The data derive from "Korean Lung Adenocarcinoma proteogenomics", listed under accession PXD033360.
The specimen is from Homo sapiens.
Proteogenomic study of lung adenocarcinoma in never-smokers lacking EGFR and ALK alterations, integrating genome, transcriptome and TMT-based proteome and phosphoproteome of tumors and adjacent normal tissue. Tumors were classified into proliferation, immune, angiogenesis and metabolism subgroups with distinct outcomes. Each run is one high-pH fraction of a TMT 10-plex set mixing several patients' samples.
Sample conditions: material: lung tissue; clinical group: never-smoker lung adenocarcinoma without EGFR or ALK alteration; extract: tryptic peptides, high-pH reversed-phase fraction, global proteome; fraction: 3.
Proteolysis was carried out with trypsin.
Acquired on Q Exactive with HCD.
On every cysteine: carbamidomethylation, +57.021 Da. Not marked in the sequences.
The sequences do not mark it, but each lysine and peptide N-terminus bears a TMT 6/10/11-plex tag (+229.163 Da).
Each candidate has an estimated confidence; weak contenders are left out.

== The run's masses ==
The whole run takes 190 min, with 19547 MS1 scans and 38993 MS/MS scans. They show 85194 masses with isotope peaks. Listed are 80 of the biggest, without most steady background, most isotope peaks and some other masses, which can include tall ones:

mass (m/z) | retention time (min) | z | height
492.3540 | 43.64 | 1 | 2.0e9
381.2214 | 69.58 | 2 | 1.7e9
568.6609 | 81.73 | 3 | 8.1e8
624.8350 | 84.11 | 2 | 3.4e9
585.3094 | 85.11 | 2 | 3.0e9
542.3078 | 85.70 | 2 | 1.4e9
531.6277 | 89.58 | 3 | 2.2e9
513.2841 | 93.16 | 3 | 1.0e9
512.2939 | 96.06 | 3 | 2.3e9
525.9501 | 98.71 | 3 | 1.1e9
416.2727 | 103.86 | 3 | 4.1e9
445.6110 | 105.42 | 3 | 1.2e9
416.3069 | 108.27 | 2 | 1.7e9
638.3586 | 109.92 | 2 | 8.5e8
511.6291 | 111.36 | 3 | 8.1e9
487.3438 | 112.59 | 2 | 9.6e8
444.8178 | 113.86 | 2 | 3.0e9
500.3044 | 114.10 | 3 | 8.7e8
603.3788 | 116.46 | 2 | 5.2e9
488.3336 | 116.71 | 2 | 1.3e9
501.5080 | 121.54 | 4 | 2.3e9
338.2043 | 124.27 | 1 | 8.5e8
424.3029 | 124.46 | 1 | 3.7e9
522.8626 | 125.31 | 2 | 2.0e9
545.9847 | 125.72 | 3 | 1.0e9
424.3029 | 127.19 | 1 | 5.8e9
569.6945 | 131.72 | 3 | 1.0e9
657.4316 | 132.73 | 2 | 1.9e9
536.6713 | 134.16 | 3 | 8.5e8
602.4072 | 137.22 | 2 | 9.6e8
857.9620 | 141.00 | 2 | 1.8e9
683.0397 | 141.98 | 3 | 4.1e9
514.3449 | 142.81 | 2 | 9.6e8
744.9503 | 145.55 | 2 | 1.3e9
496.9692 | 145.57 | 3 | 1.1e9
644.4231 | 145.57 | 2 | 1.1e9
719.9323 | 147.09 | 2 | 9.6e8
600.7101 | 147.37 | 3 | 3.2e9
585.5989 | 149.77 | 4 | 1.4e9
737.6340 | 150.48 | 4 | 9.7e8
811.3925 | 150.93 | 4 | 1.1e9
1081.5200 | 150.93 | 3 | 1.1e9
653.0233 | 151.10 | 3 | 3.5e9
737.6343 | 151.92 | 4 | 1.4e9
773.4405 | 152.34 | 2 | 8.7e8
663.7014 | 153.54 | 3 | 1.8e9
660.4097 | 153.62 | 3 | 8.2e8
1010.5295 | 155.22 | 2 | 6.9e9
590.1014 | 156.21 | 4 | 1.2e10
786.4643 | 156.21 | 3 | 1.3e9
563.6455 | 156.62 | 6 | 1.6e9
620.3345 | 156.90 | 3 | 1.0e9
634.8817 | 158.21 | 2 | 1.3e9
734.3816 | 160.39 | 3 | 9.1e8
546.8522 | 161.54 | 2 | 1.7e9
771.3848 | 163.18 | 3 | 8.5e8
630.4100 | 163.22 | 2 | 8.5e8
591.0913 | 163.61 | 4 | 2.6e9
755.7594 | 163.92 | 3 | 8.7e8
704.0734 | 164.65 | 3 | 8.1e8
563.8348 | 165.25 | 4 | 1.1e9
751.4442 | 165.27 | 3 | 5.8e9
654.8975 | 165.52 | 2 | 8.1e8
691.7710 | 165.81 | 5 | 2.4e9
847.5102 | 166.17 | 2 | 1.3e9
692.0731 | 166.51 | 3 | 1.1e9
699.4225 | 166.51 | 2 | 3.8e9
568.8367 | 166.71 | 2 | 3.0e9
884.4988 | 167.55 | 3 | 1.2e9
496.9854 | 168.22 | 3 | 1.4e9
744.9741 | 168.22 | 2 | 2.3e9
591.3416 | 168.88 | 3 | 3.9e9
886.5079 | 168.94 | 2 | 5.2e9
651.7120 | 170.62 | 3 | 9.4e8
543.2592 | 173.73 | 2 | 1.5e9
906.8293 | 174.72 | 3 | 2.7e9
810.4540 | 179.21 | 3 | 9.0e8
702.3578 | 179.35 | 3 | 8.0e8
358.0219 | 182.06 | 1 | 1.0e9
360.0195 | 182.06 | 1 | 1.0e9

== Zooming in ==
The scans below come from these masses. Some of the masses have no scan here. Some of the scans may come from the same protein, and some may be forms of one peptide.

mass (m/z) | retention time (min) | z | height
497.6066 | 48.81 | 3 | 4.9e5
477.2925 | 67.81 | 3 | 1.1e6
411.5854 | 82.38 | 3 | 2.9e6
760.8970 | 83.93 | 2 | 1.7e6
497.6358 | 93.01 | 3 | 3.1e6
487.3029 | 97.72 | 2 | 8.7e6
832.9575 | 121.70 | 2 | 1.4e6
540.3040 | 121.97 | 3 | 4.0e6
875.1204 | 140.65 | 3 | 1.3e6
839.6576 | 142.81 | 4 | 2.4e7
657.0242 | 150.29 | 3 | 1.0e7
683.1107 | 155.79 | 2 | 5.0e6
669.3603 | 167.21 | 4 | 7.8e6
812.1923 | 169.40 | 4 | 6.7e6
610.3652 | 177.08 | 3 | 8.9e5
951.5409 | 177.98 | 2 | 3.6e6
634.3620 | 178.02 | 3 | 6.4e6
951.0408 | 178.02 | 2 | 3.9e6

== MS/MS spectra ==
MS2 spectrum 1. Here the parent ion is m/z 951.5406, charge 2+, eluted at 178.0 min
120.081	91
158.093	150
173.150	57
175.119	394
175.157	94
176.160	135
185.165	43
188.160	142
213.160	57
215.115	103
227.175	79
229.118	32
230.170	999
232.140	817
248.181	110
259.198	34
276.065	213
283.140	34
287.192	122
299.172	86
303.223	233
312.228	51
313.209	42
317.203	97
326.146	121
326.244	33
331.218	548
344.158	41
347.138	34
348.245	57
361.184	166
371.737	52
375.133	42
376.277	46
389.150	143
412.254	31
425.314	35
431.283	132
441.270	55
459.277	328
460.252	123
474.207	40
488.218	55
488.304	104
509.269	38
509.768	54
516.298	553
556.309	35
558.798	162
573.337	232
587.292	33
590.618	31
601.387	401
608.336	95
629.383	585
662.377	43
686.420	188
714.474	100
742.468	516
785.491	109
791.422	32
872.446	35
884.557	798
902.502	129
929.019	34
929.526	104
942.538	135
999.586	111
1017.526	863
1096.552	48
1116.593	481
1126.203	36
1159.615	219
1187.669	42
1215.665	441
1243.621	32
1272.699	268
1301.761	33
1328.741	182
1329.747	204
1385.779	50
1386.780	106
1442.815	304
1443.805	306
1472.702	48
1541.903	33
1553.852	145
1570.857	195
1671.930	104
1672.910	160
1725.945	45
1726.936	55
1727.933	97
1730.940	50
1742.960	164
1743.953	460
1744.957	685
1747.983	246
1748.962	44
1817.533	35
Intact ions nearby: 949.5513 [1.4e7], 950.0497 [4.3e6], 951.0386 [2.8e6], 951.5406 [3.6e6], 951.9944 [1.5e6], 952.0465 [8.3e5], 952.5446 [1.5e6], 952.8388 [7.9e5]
Sequence: TQGLLCDVVILVEGR isolated at M+1
Conf.: secure, 99%
Protein: Zinc finger and BTB domain-containing protein 7A (ZBTB7A, O95365)
What each peak is:
| m/z | ion |
|---|---|
| 175.119 | y1+ |
| 232.140 | y2+ |
| 361.184 | y3+ |
| 460.252 | y4+ |
| 573.337 | y5+ |
| 686.420 | y6+ |
| 785.491 | y7+ |
| 884.557 | y8+ |
| 999.586 | y9+ |
| 1159.615 | y10+ |
| 1272.699 | y11+ |
| 1385.779 | y12+ |
| 1442.815 | y13+ |
| 1570.857 | y14+ |
| 331.218 | b1+ |
| 459.277 | b2+ |
| 516.298 | b3+ |
| 629.383 | b4+ |
| 742.468 | b5+ |
| 902.502 | b6+ |
| 1017.526 | b7+ |
| 1116.593 | b8+ |
| 1215.665 | b9+ |
| 1328.741 | b10+ |
| 158.093 | y1-NH3+ |
| 215.115 | y2-NH3+ |
| 344.158 | y3-NH3+ |
| 556.309 | y5-NH3+ |
| 441.270 | b2-H2O+ |
| 303.223 | a1+ |
| 431.283 | a2+ |
| 488.304 | a3+ |
| 601.387 | a4+ |
| 714.474 | a5+ |
| 1187.669 | a9+ |
| 185.165 | internal VI-CO |
| 213.160 | internal VI |
| 227.175 | internal LL |
| 229.118 | internal VE |
| 276.065 | internal CD |
| 299.172 | internal QGL |
| 312.228 | internal VVI |
| 326.244 | internal VIL |
| 375.133 | internal CDV |
| 389.150 | internal LCD |
| 412.254 | internal QGLL |
| 425.314 | internal VVIL |
| 488.218 | internal LCDV |
| 230.170 | whole tag |
| 1329.747 | b10+ isotope |
| 1386.780 | y12+ isotope |

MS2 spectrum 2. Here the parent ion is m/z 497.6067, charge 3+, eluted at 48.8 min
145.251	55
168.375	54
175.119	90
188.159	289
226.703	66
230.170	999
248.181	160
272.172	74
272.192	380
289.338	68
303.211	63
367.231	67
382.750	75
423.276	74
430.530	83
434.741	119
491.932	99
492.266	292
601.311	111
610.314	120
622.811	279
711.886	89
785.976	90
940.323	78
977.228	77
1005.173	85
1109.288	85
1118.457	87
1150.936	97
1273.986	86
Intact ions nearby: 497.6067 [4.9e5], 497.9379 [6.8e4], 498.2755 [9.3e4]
Sequence: no reliable match

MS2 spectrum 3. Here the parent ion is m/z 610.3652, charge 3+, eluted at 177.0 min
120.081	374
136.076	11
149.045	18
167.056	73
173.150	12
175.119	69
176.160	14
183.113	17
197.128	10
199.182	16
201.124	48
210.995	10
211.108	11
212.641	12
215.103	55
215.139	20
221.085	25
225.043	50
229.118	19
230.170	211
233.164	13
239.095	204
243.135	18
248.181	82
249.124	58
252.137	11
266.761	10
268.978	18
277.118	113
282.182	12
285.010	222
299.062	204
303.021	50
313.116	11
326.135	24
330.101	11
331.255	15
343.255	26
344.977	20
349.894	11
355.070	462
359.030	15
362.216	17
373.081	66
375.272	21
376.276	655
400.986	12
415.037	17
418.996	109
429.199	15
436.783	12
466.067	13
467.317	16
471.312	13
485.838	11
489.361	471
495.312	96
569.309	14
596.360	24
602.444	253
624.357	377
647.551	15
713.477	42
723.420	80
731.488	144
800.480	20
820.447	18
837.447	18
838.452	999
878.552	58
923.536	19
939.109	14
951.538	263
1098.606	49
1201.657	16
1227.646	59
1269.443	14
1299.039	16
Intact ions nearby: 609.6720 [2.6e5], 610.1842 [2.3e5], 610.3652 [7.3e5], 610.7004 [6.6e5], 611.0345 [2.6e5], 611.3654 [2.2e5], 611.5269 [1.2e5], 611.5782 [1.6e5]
Sequence: PPAEVDIFELLK
Conf.: secure, 99%
Protein: TBC1 domain family member 9B (TBC1D9B, Q66K14)
What each peak is:
| m/z | ion |
|---|---|
| 376.276 | y1+ |
| 489.361 | y2+ |
| 602.444 | y3+ |
| 731.488 | y4+ |
| 878.552 | y5+ |
| 495.312 | b3+ |
| 624.357 | b4+ |
| 723.420 | b5+ |
| 838.452 | b6+ |
| 951.538 | b7+ |
| 1098.606 | b8+ |
| 1227.646 | b9+ |
| 713.477 | y4-H2O+ |
| 820.447 | b6-H2O+ |
| 467.317 | a3+ |
| 596.360 | a4+ |
| 923.536 | a7+ |
| 201.124 | internal EV-CO |
| 211.108 | internal EV-H2O |
| 215.103 | internal VD |
| 215.139 | internal EL-CO |
| 229.118 | internal EV |
| 243.135 | internal EL |
| 249.124 | internal FE-CO |
| 277.118 | internal FE |
| 120.081 | imm F |
| 230.170 | whole tag |

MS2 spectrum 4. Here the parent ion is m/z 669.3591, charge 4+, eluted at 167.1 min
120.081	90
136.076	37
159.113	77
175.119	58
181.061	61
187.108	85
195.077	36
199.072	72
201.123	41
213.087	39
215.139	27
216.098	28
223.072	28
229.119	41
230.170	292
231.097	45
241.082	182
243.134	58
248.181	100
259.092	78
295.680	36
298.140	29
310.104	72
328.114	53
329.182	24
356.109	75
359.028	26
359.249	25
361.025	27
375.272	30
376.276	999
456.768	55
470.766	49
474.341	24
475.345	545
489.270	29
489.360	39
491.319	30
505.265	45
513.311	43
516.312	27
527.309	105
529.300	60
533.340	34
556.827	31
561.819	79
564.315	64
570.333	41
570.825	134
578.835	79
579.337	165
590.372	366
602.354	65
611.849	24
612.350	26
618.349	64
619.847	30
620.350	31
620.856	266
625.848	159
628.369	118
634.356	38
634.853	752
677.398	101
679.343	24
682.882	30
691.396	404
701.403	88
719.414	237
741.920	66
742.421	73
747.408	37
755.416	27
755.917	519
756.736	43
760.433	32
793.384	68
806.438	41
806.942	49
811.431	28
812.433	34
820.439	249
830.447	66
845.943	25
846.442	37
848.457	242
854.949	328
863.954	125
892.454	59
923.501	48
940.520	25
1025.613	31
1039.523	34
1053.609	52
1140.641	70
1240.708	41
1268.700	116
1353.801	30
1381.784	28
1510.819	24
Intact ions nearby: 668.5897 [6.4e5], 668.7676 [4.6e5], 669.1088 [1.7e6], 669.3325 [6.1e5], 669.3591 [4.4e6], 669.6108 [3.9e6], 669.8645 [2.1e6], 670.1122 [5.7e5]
Sequence: FRPFYLSQLEESVEEDVK isolated at M+1
Conf.: secure, 99%
Protein: Receptor-interacting serine/threonine-protein kinase 1 (RIPK1, Q13546)
What each peak is:
| m/z | ion |
|---|---|
| 376.276 | y1+ |
| 475.345 | y2+ |
| 590.372 | y3+ |
| 719.414 | y4+ |
| 848.457 | y5+ |
| 533.340 | b2+ |
| 940.520 | b5+ |
| 470.766 | b5++ |
| 1053.609 | b6+ |
| 527.309 | b6++ |
| 1140.641 | b7+ |
| 570.825 | b7++ |
| 1268.700 | b8+ |
| 634.853 | b8++ |
| 1381.784 | b9+ |
| 691.396 | b9++ |
| 1510.819 | b10+ |
| 755.917 | b10++ |
| 820.439 | b11++ |
| 863.954 | b12++ |
| 359.249 | y1-NH3+ |
| 701.403 | y4-H2O+ |
| 830.447 | y5-H2O+ |
| 516.312 | b2-NH3+ |
| 760.433 | b4-NH3+ |
| 923.501 | b5-NH3+ |
| 561.819 | b7-H2O++ |
| 625.848 | b8-H2O++ |
| 682.882 | b9-NH3++ |
| 747.408 | b10-NH3++ |
| 811.431 | b11-H2O++ |
| 854.949 | b12-H2O++ |
| 1025.613 | a6+ |
| 1240.708 | a8+ |
| 159.113 | internal SV-CO |
| 187.108 | internal SV |
| 201.123 | internal LS |
| 215.139 | internal LE-CO |
| 216.098 | internal SQ |
| 229.119 | internal VE |
| 231.097 | internal EE-CO |
| 241.082 | internal EE-H2O |
| 243.134 | internal LE |
| 259.092 | internal EE |
| 329.182 | internal LSQ |
| 120.081 | imm F |
| 136.076 | imm Y |
| 230.170 | whole tag |

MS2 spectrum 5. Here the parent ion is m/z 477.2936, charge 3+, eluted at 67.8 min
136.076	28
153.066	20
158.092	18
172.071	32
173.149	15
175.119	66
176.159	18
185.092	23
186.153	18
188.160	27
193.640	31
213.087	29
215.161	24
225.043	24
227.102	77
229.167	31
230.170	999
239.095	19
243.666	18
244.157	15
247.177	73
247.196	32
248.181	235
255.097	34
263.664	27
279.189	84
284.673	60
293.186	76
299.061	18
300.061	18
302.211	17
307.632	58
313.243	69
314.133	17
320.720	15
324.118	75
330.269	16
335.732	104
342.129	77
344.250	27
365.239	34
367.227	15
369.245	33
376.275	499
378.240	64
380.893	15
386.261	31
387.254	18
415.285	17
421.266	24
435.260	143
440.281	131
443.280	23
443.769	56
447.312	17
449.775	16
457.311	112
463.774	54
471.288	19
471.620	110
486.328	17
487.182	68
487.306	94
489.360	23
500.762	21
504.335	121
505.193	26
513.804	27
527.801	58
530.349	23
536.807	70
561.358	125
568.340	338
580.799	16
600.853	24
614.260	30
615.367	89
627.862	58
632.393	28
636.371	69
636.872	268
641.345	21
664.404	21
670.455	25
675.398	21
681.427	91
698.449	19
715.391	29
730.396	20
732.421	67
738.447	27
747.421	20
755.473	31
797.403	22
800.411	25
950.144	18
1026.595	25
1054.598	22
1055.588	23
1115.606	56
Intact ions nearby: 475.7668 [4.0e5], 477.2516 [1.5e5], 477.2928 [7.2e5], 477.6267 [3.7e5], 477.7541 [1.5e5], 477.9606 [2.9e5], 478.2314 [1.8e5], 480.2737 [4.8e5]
Sequence: RAQLGNGQK
Conf.: secure, 99%
Protein: Glucose-6-phosphatase 3 (G6PC3, Q9BUM1)
What each peak is:
| m/z | ion |
|---|---|
| 376.275 | y1+ |
| 504.335 | y2+ |
| 561.358 | y3+ |
| 675.398 | y4+ |
| 732.421 | y5+ |
| 193.640 | b1++ |
| 457.311 | b2+ |
| 293.186 | b3++ |
| 698.449 | b4+ |
| 755.473 | b5+ |
| 378.240 | b5++ |
| 435.260 | b6++ |
| 463.774 | b7++ |
| 1054.598 | b8+ |
| 527.801 | b8++ |
| 486.328 | y2-H2O+ |
| 487.306 | y2-NH3+ |
| 244.157 | y2-NH3++ |
| 715.391 | y5-NH3+ |
| 440.281 | b2-NH3+ |
| 568.340 | b3-NH3+ |
| 284.673 | b3-NH3++ |
| 681.427 | b4-NH3+ |
| 738.447 | b5-NH3+ |
| 670.455 | a4+ |
| 1026.595 | a8+ |
| 471.288 | precursor-H2O+++ |
| 471.620 | precursor-NH3+++ |
| 230.170 | whole tag |

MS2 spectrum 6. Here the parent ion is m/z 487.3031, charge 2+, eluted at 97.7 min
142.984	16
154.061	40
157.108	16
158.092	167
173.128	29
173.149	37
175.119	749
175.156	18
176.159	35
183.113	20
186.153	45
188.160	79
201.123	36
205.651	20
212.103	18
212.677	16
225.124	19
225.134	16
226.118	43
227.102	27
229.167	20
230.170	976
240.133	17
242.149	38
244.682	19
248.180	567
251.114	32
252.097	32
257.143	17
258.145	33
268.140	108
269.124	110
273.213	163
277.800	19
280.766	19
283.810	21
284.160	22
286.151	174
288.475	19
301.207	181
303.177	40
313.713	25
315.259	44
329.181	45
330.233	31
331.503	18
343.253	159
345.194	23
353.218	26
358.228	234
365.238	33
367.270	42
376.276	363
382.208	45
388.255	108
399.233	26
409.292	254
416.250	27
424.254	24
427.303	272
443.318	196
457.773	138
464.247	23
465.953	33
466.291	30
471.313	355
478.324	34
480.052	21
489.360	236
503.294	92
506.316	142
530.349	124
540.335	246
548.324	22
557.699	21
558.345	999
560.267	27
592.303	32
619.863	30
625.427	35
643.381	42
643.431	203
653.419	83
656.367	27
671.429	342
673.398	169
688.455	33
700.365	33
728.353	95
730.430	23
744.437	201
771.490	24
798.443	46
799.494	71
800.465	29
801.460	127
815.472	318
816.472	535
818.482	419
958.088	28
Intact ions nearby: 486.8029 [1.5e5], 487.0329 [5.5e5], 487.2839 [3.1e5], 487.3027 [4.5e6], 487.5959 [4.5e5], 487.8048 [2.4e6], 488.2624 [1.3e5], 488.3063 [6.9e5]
Sequence: AGLSLQR
Conf.: probable, 95%
Protein: Arf-GAP with Rho-GAP domain, ANK repeat and PH domain-containing protein 1 (ARAP1, Q96P48) (or a close relative)
What each peak is:
| m/z | ion |
|---|---|
| 175.119 | y1+ |
| 303.177 | y2+ |
| 503.294 | y4+ |
| 673.398 | y6+ |
| 301.207 | b1+ |
| 358.228 | b2+ |
| 471.313 | b3+ |
| 558.345 | b4+ |
| 671.429 | b5+ |
| 799.494 | b6+ |
| 157.108 | y1-H2O+ |
| 158.092 | y1-NH3+ |
| 286.151 | y2-NH3+ |
| 399.233 | y3-NH3+ |
| 656.367 | y6-NH3+ |
| 540.335 | b4-H2O+ |
| 653.419 | b5-H2O+ |
| 273.213 | a1+ |
| 330.233 | a2+ |
| 443.318 | a3+ |
| 530.349 | a4+ |
| 643.431 | a5+ |
| 771.490 | a6+ |
| 240.133 | internal GLS-H2O |
| 258.145 | internal GLS |
| 329.181 | internal SLQ |
| 230.170 | whole tag |

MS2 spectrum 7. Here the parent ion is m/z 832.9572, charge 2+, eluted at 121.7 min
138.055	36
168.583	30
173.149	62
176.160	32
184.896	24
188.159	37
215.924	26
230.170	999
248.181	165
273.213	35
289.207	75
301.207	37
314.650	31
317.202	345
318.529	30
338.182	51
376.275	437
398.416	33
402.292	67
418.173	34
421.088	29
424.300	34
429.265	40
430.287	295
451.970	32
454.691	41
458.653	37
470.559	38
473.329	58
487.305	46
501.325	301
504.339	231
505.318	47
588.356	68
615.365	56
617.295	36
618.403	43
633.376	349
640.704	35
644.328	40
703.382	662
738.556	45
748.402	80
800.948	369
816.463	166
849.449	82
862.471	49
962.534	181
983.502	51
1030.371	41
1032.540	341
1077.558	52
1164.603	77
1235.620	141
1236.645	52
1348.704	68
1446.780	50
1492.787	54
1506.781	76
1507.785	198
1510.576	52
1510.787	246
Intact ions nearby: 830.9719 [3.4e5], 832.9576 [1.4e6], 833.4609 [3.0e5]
Sequence: SLASDITDEQK
Conf.: secure, 99%
Protein: Ribosyldihydronicotinamide dehydrogenase [quinone] (NQO2, P16083)
What each peak is:
| m/z | ion |
|---|---|
| 376.275 | y1+ |
| 504.339 | y2+ |
| 633.376 | y3+ |
| 748.402 | y4+ |
| 849.449 | y5+ |
| 962.534 | y6+ |
| 1077.558 | y7+ |
| 1164.603 | y8+ |
| 1235.620 | y9+ |
| 1348.704 | y10+ |
| 317.202 | b1+ |
| 430.287 | b2+ |
| 501.325 | b3+ |
| 588.356 | b4+ |
| 703.382 | b5+ |
| 816.463 | b6+ |
| 1032.540 | b8+ |
| 487.305 | y2-NH3+ |
| 615.365 | y3-H2O+ |
| 289.207 | a1+ |
| 402.292 | a2+ |
| 473.329 | a3+ |
| 230.170 | whole tag |

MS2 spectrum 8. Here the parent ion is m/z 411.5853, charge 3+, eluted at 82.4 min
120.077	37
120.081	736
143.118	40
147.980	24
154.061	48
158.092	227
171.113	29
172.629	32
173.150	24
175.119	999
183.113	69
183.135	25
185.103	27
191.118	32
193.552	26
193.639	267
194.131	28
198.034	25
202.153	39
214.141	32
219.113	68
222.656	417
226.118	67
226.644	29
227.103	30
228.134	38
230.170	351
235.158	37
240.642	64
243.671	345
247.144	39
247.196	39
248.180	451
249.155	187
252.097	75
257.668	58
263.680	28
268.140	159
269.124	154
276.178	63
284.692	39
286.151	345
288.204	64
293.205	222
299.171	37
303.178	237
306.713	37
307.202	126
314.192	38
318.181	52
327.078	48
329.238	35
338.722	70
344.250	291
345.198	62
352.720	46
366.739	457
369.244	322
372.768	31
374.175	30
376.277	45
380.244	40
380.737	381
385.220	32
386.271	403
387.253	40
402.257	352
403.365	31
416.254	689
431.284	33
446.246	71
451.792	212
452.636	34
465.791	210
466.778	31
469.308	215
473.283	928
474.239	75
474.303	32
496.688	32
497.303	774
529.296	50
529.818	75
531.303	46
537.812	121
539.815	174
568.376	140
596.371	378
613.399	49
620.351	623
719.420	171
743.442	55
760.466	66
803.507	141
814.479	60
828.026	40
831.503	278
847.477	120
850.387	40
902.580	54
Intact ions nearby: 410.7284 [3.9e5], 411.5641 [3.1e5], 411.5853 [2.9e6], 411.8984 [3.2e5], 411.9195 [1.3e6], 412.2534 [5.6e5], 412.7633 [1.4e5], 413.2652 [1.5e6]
Sequence: RQVFAVQR
Conf.: secure, 99%
Protein: Neutrophil elastase (ELANE, P08246)
What each peak is:
| m/z | ion |
|---|---|
| 175.119 | y1+ |
| 303.178 | y2+ |
| 473.283 | y4+ |
| 620.351 | y5+ |
| 719.420 | y6+ |
| 847.477 | y7+ |
| 386.271 | b1+ |
| 193.639 | b1++ |
| 257.668 | b2++ |
| 613.399 | b3+ |
| 307.202 | b3++ |
| 760.466 | b4+ |
| 380.737 | b4++ |
| 831.503 | b5+ |
| 416.254 | b5++ |
| 465.791 | b6++ |
| 529.818 | b7++ |
| 158.092 | y1-NH3+ |
| 286.151 | y2-NH3+ |
| 385.220 | y3-NH3+ |
| 497.303 | b2-NH3+ |
| 249.155 | b2-NH3++ |
| 596.371 | b3-NH3+ |
| 743.442 | b4-NH3+ |
| 814.479 | b5-NH3+ |
| 803.507 | a5+ |
| 143.118 | internal AV-CO |
| 171.113 | internal AV |
| 191.118 | internal FA-CO |
| 219.113 | internal FA |
| 228.134 | internal QV |
| 247.144 | internal VF |
| 299.171 | internal AVQ |
| 318.181 | internal VFA |
| 120.081 | imm F |
| 230.170 | whole tag |

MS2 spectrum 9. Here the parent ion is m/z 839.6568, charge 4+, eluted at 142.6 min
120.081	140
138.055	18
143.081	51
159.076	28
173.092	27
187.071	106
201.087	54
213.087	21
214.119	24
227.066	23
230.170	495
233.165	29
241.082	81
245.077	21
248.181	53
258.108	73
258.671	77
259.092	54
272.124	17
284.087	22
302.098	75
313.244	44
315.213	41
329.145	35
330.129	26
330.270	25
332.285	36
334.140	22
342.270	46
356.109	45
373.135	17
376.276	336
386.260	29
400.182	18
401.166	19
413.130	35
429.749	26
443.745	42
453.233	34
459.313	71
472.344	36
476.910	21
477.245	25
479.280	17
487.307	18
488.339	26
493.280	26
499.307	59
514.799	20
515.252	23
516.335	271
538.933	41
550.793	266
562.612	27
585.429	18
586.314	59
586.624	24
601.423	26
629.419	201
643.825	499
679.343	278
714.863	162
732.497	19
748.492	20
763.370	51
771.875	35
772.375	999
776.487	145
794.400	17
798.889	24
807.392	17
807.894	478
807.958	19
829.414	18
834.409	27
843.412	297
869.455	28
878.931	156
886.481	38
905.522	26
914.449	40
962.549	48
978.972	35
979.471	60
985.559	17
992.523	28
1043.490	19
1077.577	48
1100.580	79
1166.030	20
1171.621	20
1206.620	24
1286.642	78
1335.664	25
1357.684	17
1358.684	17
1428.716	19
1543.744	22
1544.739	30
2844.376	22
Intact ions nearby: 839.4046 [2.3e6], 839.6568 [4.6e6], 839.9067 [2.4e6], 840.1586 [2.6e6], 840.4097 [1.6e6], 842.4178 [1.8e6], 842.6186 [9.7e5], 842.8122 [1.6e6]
Sequence: LREEEVDADAADAAAAEEEDGEFLGM(ox)K
Conf.: probable, 90%
Protein: Protein YIPF3 (YIPF3, Q9GZM5)
What each peak is:
| m/z | ion |
|---|---|
| 376.276 | y1+ |
| 886.481 | b5+ |
| 443.745 | b5++ |
| 985.559 | b6+ |
| 493.280 | b6++ |
| 1100.580 | b7+ |
| 550.793 | b7++ |
| 1171.621 | b8+ |
| 586.314 | b8++ |
| 1286.642 | b9+ |
| 643.825 | b9++ |
| 1357.684 | b10+ |
| 679.343 | b10++ |
| 1428.716 | b11+ |
| 714.863 | b11++ |
| 1543.744 | b12+ |
| 772.375 | b12++ |
| 807.894 | b13++ |
| 843.412 | b14++ |
| 878.931 | b15++ |
| 914.449 | b16++ |
| 978.972 | b17++ |
| 1043.490 | b18++ |
| 459.313 | y2-CH4SO+ |
| 516.335 | y3-CH4SO+ |
| 629.419 | y4-CH4SO+ |
| 776.487 | y5-CH4SO+ |
| 962.549 | y7-CH4SO+ |
| 1077.577 | y8-CH4SO+ |
| 1206.620 | y9-CH4SO+ |
| 1335.664 | y10-CH4SO+ |
| 869.455 | b5-NH3+ |
| 763.370 | b12-H2O++ |
| 798.889 | b13-H2O++ |
| 834.409 | b14-H2O++ |
| 143.081 | internal AA |
| 159.076 | internal DA-CO |
| 173.092 | internal AE-CO |
| 187.071 | internal DA |
| 201.087 | internal AE |
| 214.119 | internal AAA |
| 227.066 | internal ED-H2O |
| 241.082 | internal EE-H2O |
| 245.077 | internal ED |
| 258.108 | internal ADA |
| 259.092 | internal EE |
| 272.124 | internal AAE |
| 302.098 | internal DAD |
| 329.145 | internal ADAA |
| 330.129 | internal AEE |
| 334.140 | internal GEF |
| 373.135 | internal DADA |
| 401.166 | internal VDAD |
| 120.081 | imm F |
| 230.170 | whole tag |
| 979.471 | b17++ isotope |
| 1358.684 | b10+ isotope |
| 1544.739 | b12+ isotope |

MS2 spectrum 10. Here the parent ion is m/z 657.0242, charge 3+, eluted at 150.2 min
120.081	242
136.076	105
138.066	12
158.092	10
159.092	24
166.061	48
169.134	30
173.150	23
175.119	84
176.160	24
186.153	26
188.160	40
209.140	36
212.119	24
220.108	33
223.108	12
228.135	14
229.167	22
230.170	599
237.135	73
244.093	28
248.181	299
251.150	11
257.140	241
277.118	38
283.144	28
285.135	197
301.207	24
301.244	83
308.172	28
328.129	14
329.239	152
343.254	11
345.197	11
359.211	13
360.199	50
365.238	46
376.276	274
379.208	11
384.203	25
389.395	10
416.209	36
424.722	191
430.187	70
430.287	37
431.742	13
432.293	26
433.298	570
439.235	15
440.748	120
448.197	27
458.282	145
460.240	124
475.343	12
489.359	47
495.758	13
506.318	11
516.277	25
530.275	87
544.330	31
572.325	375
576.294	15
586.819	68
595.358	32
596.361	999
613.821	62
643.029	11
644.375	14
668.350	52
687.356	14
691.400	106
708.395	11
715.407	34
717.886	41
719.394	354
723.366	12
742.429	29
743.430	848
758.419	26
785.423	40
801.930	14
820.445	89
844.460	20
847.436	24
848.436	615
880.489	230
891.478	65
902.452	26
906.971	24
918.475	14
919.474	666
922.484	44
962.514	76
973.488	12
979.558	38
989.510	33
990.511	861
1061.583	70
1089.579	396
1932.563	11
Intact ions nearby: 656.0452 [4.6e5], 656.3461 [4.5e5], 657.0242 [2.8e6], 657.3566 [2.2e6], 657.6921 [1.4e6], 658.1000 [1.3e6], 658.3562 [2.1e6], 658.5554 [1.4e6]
Sequence: VENFEAAVHFYGK
Conf.: secure, 99%
Protein: Small glutamine-rich tetratricopeptide repeat-containing protein alpha (SGTA, O43765)
What each peak is:
| m/z | ion |
|---|---|
| 376.276 | y1+ |
| 433.298 | y2+ |
| 596.361 | y3+ |
| 743.430 | y4+ |
| 880.489 | y5+ |
| 440.748 | y5++ |
| 979.558 | y6+ |
| 329.239 | b1+ |
| 458.282 | b2+ |
| 572.325 | b3+ |
| 719.394 | b4+ |
| 848.436 | b5+ |
| 919.474 | b6+ |
| 990.511 | b7+ |
| 1089.579 | b8+ |
| 613.821 | b9++ |
| 687.356 | b10++ |
| 902.452 | b6-NH3+ |
| 973.488 | b7-NH3+ |
| 301.244 | a1+ |
| 430.287 | a2+ |
| 544.330 | a3+ |
| 691.400 | a4+ |
| 820.445 | a5+ |
| 891.478 | a6+ |
| 962.514 | a7+ |
| 1061.583 | a8+ |
| 209.140 | internal VH-CO |
| 237.135 | internal VH |
| 244.093 | internal EN |
| 257.140 | internal HF-CO |
| 277.118 | internal FE |
| 285.135 | internal HF |
| 308.172 | internal AVH |
| 379.208 | internal AAVH |
| 384.203 | internal VHF |
| 448.197 | internal HFY |
| 120.081 | imm F |
| 136.076 | imm Y |
| 230.170 | whole tag |

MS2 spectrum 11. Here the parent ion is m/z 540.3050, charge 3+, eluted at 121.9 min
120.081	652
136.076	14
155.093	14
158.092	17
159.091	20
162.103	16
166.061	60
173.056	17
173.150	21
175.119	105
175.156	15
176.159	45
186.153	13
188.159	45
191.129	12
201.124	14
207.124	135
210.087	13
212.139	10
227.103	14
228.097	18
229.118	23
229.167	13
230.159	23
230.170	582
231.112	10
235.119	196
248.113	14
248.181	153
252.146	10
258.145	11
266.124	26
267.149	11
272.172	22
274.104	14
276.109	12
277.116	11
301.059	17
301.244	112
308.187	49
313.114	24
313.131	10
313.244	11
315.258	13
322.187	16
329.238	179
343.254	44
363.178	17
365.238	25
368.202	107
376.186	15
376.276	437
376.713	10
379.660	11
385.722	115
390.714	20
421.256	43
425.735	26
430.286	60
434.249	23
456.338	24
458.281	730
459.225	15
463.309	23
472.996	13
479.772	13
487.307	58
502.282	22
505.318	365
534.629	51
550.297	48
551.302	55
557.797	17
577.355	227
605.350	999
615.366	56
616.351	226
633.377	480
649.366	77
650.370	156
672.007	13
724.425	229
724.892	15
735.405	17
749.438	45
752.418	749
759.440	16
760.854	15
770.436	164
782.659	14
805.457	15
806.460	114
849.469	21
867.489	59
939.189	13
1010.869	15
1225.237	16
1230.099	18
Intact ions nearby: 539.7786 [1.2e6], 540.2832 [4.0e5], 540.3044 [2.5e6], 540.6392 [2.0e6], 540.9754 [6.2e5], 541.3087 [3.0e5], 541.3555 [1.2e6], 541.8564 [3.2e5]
Sequence: VEFFPHQEK
Conf.: secure, 99%
Protein: RNA-binding protein 26 (RBM26, Q5T8P6)
What each peak is:
| m/z | ion |
|---|---|
| 376.276 | y1+ |
| 505.318 | y2+ |
| 633.377 | y3+ |
| 770.436 | y4+ |
| 385.722 | y4++ |
| 867.489 | y5+ |
| 434.249 | y5++ |
| 329.238 | b1+ |
| 458.281 | b2+ |
| 605.350 | b3+ |
| 752.418 | b4+ |
| 849.469 | b5+ |
| 557.797 | b7++ |
| 487.307 | y2-H2O+ |
| 615.366 | y3-H2O+ |
| 616.351 | y3-NH3+ |
| 308.187 | y3-H2O++ |
| 376.713 | y4-H2O++ |
| 425.735 | y5-NH3++ |
| 301.244 | a1+ |
| 430.286 | a2+ |
| 577.355 | a3+ |
| 724.425 | a4+ |
| 534.629 | precursor-NH3+++ |
| 207.124 | internal PH-CO |
| 235.119 | internal PH |
| 266.124 | internal HQ |
| 277.116 | internal EF |
| 363.178 | internal PHQ |
| 120.081 | imm F |
| 230.170 | whole tag |

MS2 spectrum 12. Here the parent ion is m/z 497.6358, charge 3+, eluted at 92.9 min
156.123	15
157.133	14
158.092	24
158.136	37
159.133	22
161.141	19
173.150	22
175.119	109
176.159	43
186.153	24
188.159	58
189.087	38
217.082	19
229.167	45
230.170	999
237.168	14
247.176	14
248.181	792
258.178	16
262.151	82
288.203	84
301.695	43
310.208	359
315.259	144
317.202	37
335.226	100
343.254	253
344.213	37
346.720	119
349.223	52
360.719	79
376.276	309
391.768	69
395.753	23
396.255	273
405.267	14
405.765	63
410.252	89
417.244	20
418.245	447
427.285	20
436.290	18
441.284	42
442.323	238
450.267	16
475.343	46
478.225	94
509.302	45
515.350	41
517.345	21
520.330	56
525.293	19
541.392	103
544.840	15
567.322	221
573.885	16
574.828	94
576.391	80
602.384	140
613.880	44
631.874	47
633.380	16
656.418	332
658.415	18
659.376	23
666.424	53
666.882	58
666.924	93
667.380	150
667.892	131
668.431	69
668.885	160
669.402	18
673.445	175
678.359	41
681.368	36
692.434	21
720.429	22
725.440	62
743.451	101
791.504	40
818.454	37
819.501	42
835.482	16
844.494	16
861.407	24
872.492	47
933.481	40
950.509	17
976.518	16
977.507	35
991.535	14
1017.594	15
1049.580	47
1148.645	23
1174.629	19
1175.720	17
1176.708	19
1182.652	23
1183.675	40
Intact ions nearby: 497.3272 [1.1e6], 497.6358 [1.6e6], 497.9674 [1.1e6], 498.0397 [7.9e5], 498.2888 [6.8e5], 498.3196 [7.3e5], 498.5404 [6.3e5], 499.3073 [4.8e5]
Sequence: IVVDSESRK
Conf.: secure, 99%
Protein: RNA-binding protein 26 (RBM26, Q5T8P6)
What each peak is:
| m/z | ion |
|---|---|
| 376.276 | y1+ |
| 310.208 | y3++ |
| 835.482 | y5+ |
| 418.245 | y5++ |
| 950.509 | y6+ |
| 1049.580 | y7+ |
| 525.293 | y7++ |
| 1148.645 | y8+ |
| 574.828 | y8++ |
| 343.254 | b1+ |
| 442.323 | b2+ |
| 541.392 | b3+ |
| 656.418 | b4+ |
| 743.451 | b5+ |
| 872.492 | b6+ |
| 515.350 | y2-NH3+ |
| 258.178 | y2-NH3++ |
| 602.384 | y3-NH3+ |
| 301.695 | y3-NH3++ |
| 818.454 | y5-NH3+ |
| 933.481 | y6-NH3+ |
| 725.440 | b5-H2O+ |
| 315.259 | a1+ |
| 844.494 | a6+ |
| 230.170 | whole tag |

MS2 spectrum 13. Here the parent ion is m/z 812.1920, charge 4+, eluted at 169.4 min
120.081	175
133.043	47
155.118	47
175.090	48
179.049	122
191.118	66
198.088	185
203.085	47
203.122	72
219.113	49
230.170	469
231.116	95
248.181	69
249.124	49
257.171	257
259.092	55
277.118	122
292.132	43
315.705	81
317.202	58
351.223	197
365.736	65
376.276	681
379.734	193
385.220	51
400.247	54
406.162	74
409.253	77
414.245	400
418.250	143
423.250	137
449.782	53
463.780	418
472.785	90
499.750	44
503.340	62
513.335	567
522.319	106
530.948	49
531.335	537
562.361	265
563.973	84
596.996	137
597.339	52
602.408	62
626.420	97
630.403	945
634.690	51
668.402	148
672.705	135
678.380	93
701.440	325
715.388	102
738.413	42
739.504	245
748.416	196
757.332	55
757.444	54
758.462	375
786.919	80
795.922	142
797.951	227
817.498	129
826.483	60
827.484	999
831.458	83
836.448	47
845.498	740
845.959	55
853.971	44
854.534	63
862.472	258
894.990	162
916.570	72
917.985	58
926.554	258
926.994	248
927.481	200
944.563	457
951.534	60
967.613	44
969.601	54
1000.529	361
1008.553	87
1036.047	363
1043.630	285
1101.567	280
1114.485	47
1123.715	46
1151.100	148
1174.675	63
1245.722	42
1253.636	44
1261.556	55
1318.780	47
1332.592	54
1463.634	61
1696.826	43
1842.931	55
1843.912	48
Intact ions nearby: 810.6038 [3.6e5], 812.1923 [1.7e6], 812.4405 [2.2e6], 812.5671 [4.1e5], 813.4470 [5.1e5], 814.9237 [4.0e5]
Sequence: STLVAGSVVMAFEEVCPDRIDLIHK isolated at M+1
Conf.: secure, 99%
Protein: AP-3 complex subunit beta-1 (AP3B1, O00203)
What each peak is:
| m/z | ion |
|---|---|
| 376.276 | y1+ |
| 513.335 | y2+ |
| 257.171 | y2++ |
| 626.420 | y3+ |
| 739.504 | y4+ |
| 854.534 | y5+ |
| 967.613 | y6+ |
| 1123.715 | y7+ |
| 562.361 | y7++ |
| 668.402 | y9++ |
| 748.416 | y10++ |
| 797.951 | y11++ |
| 862.472 | y12++ |
| 926.994 | y13++ |
| 1000.529 | y14++ |
| 1036.047 | y15++ |
| 1101.567 | y16++ |
| 1151.100 | y17++ |
| 317.202 | b1+ |
| 418.250 | b2+ |
| 531.335 | b3+ |
| 630.403 | b4+ |
| 701.440 | b5+ |
| 758.462 | b6+ |
| 845.498 | b7+ |
| 944.563 | b8+ |
| 1043.630 | b9+ |
| 1174.675 | b10+ |
| 1253.636 | b21++ |
| 1318.780 | y9-NH3+ |
| 917.985 | y13-H2O++ |
| 827.484 | b7-H2O+ |
| 926.554 | b8-H2O+ |
| 503.340 | a3+ |
| 602.408 | a4+ |
| 817.498 | a7+ |
| 916.570 | a8+ |
| 175.090 | internal MA-CO |
| 191.118 | internal AF-CO |
| 203.085 | internal MA |
| 203.122 | internal VM-CO |
| 219.113 | internal AF |
| 231.116 | internal VM |
| 249.124 | internal FE-CO |
| 259.092 | internal EE |
| 277.118 | internal FE |
| 385.220 | internal DRI |
| 406.162 | internal FEE |
| 120.081 | imm F |
| 133.043 | imm C(cam) |
| 230.170 | whole tag |

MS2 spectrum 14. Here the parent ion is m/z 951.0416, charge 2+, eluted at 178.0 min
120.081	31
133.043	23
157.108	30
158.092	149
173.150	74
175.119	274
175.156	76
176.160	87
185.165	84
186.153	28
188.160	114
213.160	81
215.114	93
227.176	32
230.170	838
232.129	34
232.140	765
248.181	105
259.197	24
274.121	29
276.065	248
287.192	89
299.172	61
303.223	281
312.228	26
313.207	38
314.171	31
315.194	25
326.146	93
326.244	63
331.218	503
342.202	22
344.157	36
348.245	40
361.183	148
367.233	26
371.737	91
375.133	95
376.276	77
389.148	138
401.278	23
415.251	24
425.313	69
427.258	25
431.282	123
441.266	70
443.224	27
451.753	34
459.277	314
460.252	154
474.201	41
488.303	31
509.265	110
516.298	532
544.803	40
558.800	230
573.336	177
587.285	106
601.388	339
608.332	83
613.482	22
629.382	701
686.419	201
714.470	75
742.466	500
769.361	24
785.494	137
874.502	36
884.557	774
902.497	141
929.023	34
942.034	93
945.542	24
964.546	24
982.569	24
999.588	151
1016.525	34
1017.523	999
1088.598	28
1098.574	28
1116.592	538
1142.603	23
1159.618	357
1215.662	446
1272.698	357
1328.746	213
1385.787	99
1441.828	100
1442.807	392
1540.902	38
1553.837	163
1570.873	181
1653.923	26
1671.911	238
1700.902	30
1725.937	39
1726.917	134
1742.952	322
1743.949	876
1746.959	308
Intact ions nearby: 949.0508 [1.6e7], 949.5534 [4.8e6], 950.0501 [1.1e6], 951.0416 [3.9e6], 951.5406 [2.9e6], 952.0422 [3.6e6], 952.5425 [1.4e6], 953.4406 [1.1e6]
Sequence: TQGLLCDVVILVEGR
Conf.: secure, 99%
Protein: Zinc finger and BTB domain-containing protein 7A (ZBTB7A, O95365)
What each peak is:
| m/z | ion |
|---|---|
| 175.119 | y1+ |
| 232.140 | y2+ |
| 361.183 | y3+ |
| 460.252 | y4+ |
| 573.336 | y5+ |
| 686.419 | y6+ |
| 785.494 | y7+ |
| 884.557 | y8+ |
| 999.588 | y9+ |
| 1159.618 | y10+ |
| 1272.698 | y11+ |
| 1385.787 | y12+ |
| 1442.807 | y13+ |
| 1570.873 | y14+ |
| 331.218 | b1+ |
| 459.277 | b2+ |
| 516.298 | b3+ |
| 629.382 | b4+ |
| 742.466 | b5+ |
| 902.497 | b6+ |
| 1017.523 | b7+ |
| 1116.592 | b8+ |
| 1215.662 | b9+ |
| 1328.746 | b10+ |
| 1441.828 | b11+ |
| 1540.902 | b12+ |
| 157.108 | y1-H2O+ |
| 158.092 | y1-NH3+ |
| 215.114 | y2-NH3+ |
| 344.157 | y3-NH3+ |
| 443.224 | y4-NH3+ |
| 1553.837 | y14-NH3+ |
| 441.266 | b2-H2O+ |
| 1098.574 | b8-H2O+ |
| 303.223 | a1+ |
| 431.282 | a2+ |
| 488.303 | a3+ |
| 601.388 | a4+ |
| 714.470 | a5+ |
| 874.502 | a6+ |
| 1088.598 | a8+ |
| 942.034 | precursor-H2O++ |
| 185.165 | internal VI-CO |
| 213.160 | internal VI |
| 227.176 | internal LL |
| 274.121 | internal LC |
| 276.065 | internal CD |
| 299.172 | internal QGL |
| 312.228 | internal VVI |
| 314.171 | internal DVV |
| 326.244 | internal VIL |
| 342.202 | internal LVE |
| 375.133 | internal CDV |
| 389.148 | internal LCD |
| 425.313 | internal VVIL |
| 427.258 | internal DVVI |
| 474.201 | internal CDVV |
| 133.043 | imm C(cam) |
| 230.170 | whole tag |

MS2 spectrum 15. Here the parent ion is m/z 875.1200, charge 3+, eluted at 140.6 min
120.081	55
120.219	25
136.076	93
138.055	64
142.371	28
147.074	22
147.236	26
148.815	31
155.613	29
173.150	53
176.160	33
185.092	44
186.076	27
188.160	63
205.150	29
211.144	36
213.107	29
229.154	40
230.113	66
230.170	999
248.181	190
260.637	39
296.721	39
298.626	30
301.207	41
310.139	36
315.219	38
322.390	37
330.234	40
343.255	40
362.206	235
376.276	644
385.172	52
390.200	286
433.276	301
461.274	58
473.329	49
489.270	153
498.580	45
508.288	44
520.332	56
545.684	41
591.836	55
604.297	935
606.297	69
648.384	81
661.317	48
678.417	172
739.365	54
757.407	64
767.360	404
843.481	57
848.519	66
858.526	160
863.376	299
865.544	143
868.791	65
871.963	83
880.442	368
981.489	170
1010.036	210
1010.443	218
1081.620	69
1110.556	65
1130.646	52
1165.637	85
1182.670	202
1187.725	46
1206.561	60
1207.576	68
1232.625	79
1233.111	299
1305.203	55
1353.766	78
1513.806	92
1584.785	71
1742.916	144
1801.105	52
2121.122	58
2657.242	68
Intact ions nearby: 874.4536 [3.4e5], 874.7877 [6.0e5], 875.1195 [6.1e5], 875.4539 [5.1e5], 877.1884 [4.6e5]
Sequence: CVDYITQCGLTSEGIYRK isolated at M+2
Conf.: favoured, 80%
Also possible: CVDYITQ(deam)CGLTSEGIYRK isolated at M+1, outside chance, 15%
A deamidated peptide is hard to tell from a heavier isotope of the unmodified one.
Protein: Arf-GAP with Rho-GAP domain, ANK repeat and PH domain-containing protein 1 (ARAP1, Q96P48)
What each peak is for the first candidate:
| m/z | ion |
|---|---|
| 376.276 | y1+ |
| 865.544 | y5+ |
| 433.276 | y5++ |
| 1081.620 | y7+ |
| 1182.670 | y8+ |
| 591.836 | y8++ |
| 648.384 | y9++ |
| 390.200 | b1+ |
| 489.270 | b2+ |
| 604.297 | b3+ |
| 767.360 | b4+ |
| 880.442 | b5+ |
| 981.489 | b6+ |
| 678.417 | y3-NH3+ |
| 848.519 | y5-NH3+ |
| 1165.637 | y8-NH3+ |
| 362.206 | a1+ |
| 461.274 | a2+ |
| 739.365 | a4+ |
| 230.113 | internal TQ |
| 136.076 | imm Y |
| 230.170 | whole tag |

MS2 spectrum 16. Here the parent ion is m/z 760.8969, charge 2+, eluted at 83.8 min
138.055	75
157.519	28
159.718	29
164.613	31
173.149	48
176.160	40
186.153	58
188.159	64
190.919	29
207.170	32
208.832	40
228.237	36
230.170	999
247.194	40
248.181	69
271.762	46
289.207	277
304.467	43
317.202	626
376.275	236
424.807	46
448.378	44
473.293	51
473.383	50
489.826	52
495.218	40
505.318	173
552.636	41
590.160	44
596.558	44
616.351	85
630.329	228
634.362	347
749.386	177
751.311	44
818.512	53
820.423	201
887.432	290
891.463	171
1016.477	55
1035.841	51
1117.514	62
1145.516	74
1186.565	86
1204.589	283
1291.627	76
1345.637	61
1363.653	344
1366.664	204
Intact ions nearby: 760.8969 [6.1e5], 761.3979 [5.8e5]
Sequence: SPSEAADEEK
Conf.: secure, 99%
Protein: Isoform 2 of Ran-binding protein 3 (RANBP3, Q9H6Z4-2)
What each peak is:
| m/z | ion |
|---|---|
| 376.275 | y1+ |
| 505.318 | y2+ |
| 634.362 | y3+ |
| 749.386 | y4+ |
| 820.423 | y5+ |
| 891.463 | y6+ |
| 1204.589 | y9+ |
| 317.202 | b1+ |
| 630.329 | b4+ |
| 887.432 | b7+ |
| 1016.477 | b8+ |
| 1145.516 | b9+ |
| 616.351 | y3-H2O+ |
| 289.207 | a1+ |
| 473.293 | a3+ |
| 1117.514 | a9+ |
| 230.170 | whole tag |

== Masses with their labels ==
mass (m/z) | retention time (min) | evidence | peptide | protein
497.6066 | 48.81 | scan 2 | unknown | -
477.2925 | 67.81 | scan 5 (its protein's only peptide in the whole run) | RAQLGNGQK | G6PC3 (rests on one peptide)
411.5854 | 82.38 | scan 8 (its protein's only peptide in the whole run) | RQVFAVQR | ELANE (rests on one peptide)
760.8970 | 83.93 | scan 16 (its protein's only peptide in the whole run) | SPSEAADEEK | RANBP3 (rests on one peptide)
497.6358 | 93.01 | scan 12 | IVVDSESRK | RBM26
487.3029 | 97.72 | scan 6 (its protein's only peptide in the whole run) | AGLSLQR | ARAP1 (or a close relative) (rests on one peptide)
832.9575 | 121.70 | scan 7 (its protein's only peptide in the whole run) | SLASDITDEQK | NQO2 (rests on one peptide)
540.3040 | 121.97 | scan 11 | VEFFPHQEK | RBM26
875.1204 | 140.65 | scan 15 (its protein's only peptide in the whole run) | CVDYITQCGLTSEGIYRK isolated at M+2 (uncertain) | ARAP1 (rests on one peptide)
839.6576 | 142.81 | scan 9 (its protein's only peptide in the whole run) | LREEEVDADAADAAAAEEEDGEFLGM(ox)K | YIPF3 (rests on one peptide)
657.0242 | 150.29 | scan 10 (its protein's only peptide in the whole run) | VENFEAAVHFYGK | SGTA (rests on one peptide)
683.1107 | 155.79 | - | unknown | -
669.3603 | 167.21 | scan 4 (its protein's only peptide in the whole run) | FRPFYLSQLEESVEEDVK isolated at M+1 | RIPK1 (rests on one peptide)
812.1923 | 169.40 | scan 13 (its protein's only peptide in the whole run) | STLVAGSVVMAFEEVCPDRIDLIHK isolated at M+1 | AP3B1 (rests on one peptide)
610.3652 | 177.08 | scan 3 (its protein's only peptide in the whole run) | PPAEVDIFELLK | TBC1D9B (rests on one peptide)
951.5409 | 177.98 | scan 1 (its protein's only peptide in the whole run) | TQGLLCDVVILVEGR isolated at M+1 | ZBTB7A (rests on one peptide)
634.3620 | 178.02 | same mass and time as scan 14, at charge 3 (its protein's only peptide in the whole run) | TQGLLCDVVILVEGR | ZBTB7A (rests on one peptide)
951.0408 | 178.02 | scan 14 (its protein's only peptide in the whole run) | TQGLLCDVVILVEGR | ZBTB7A (rests on one peptide)

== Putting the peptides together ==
- Scans 6 and 15: 2 peptides of Arf-GAP with Rho-GAP domain, ANK repeat and PH domain-containing protein 1 (ARAP1, Q96P48). These scans cover residues 872-878 and 977-994 of its 1450 residues. 1 of the peptides could also come from a close relative.
- Scans 11 and 12: 2 peptides of RNA-binding protein 26 (RBM26, Q5T8P6). These scans cover residues 95-103 and 483-491 of its 1007 residues.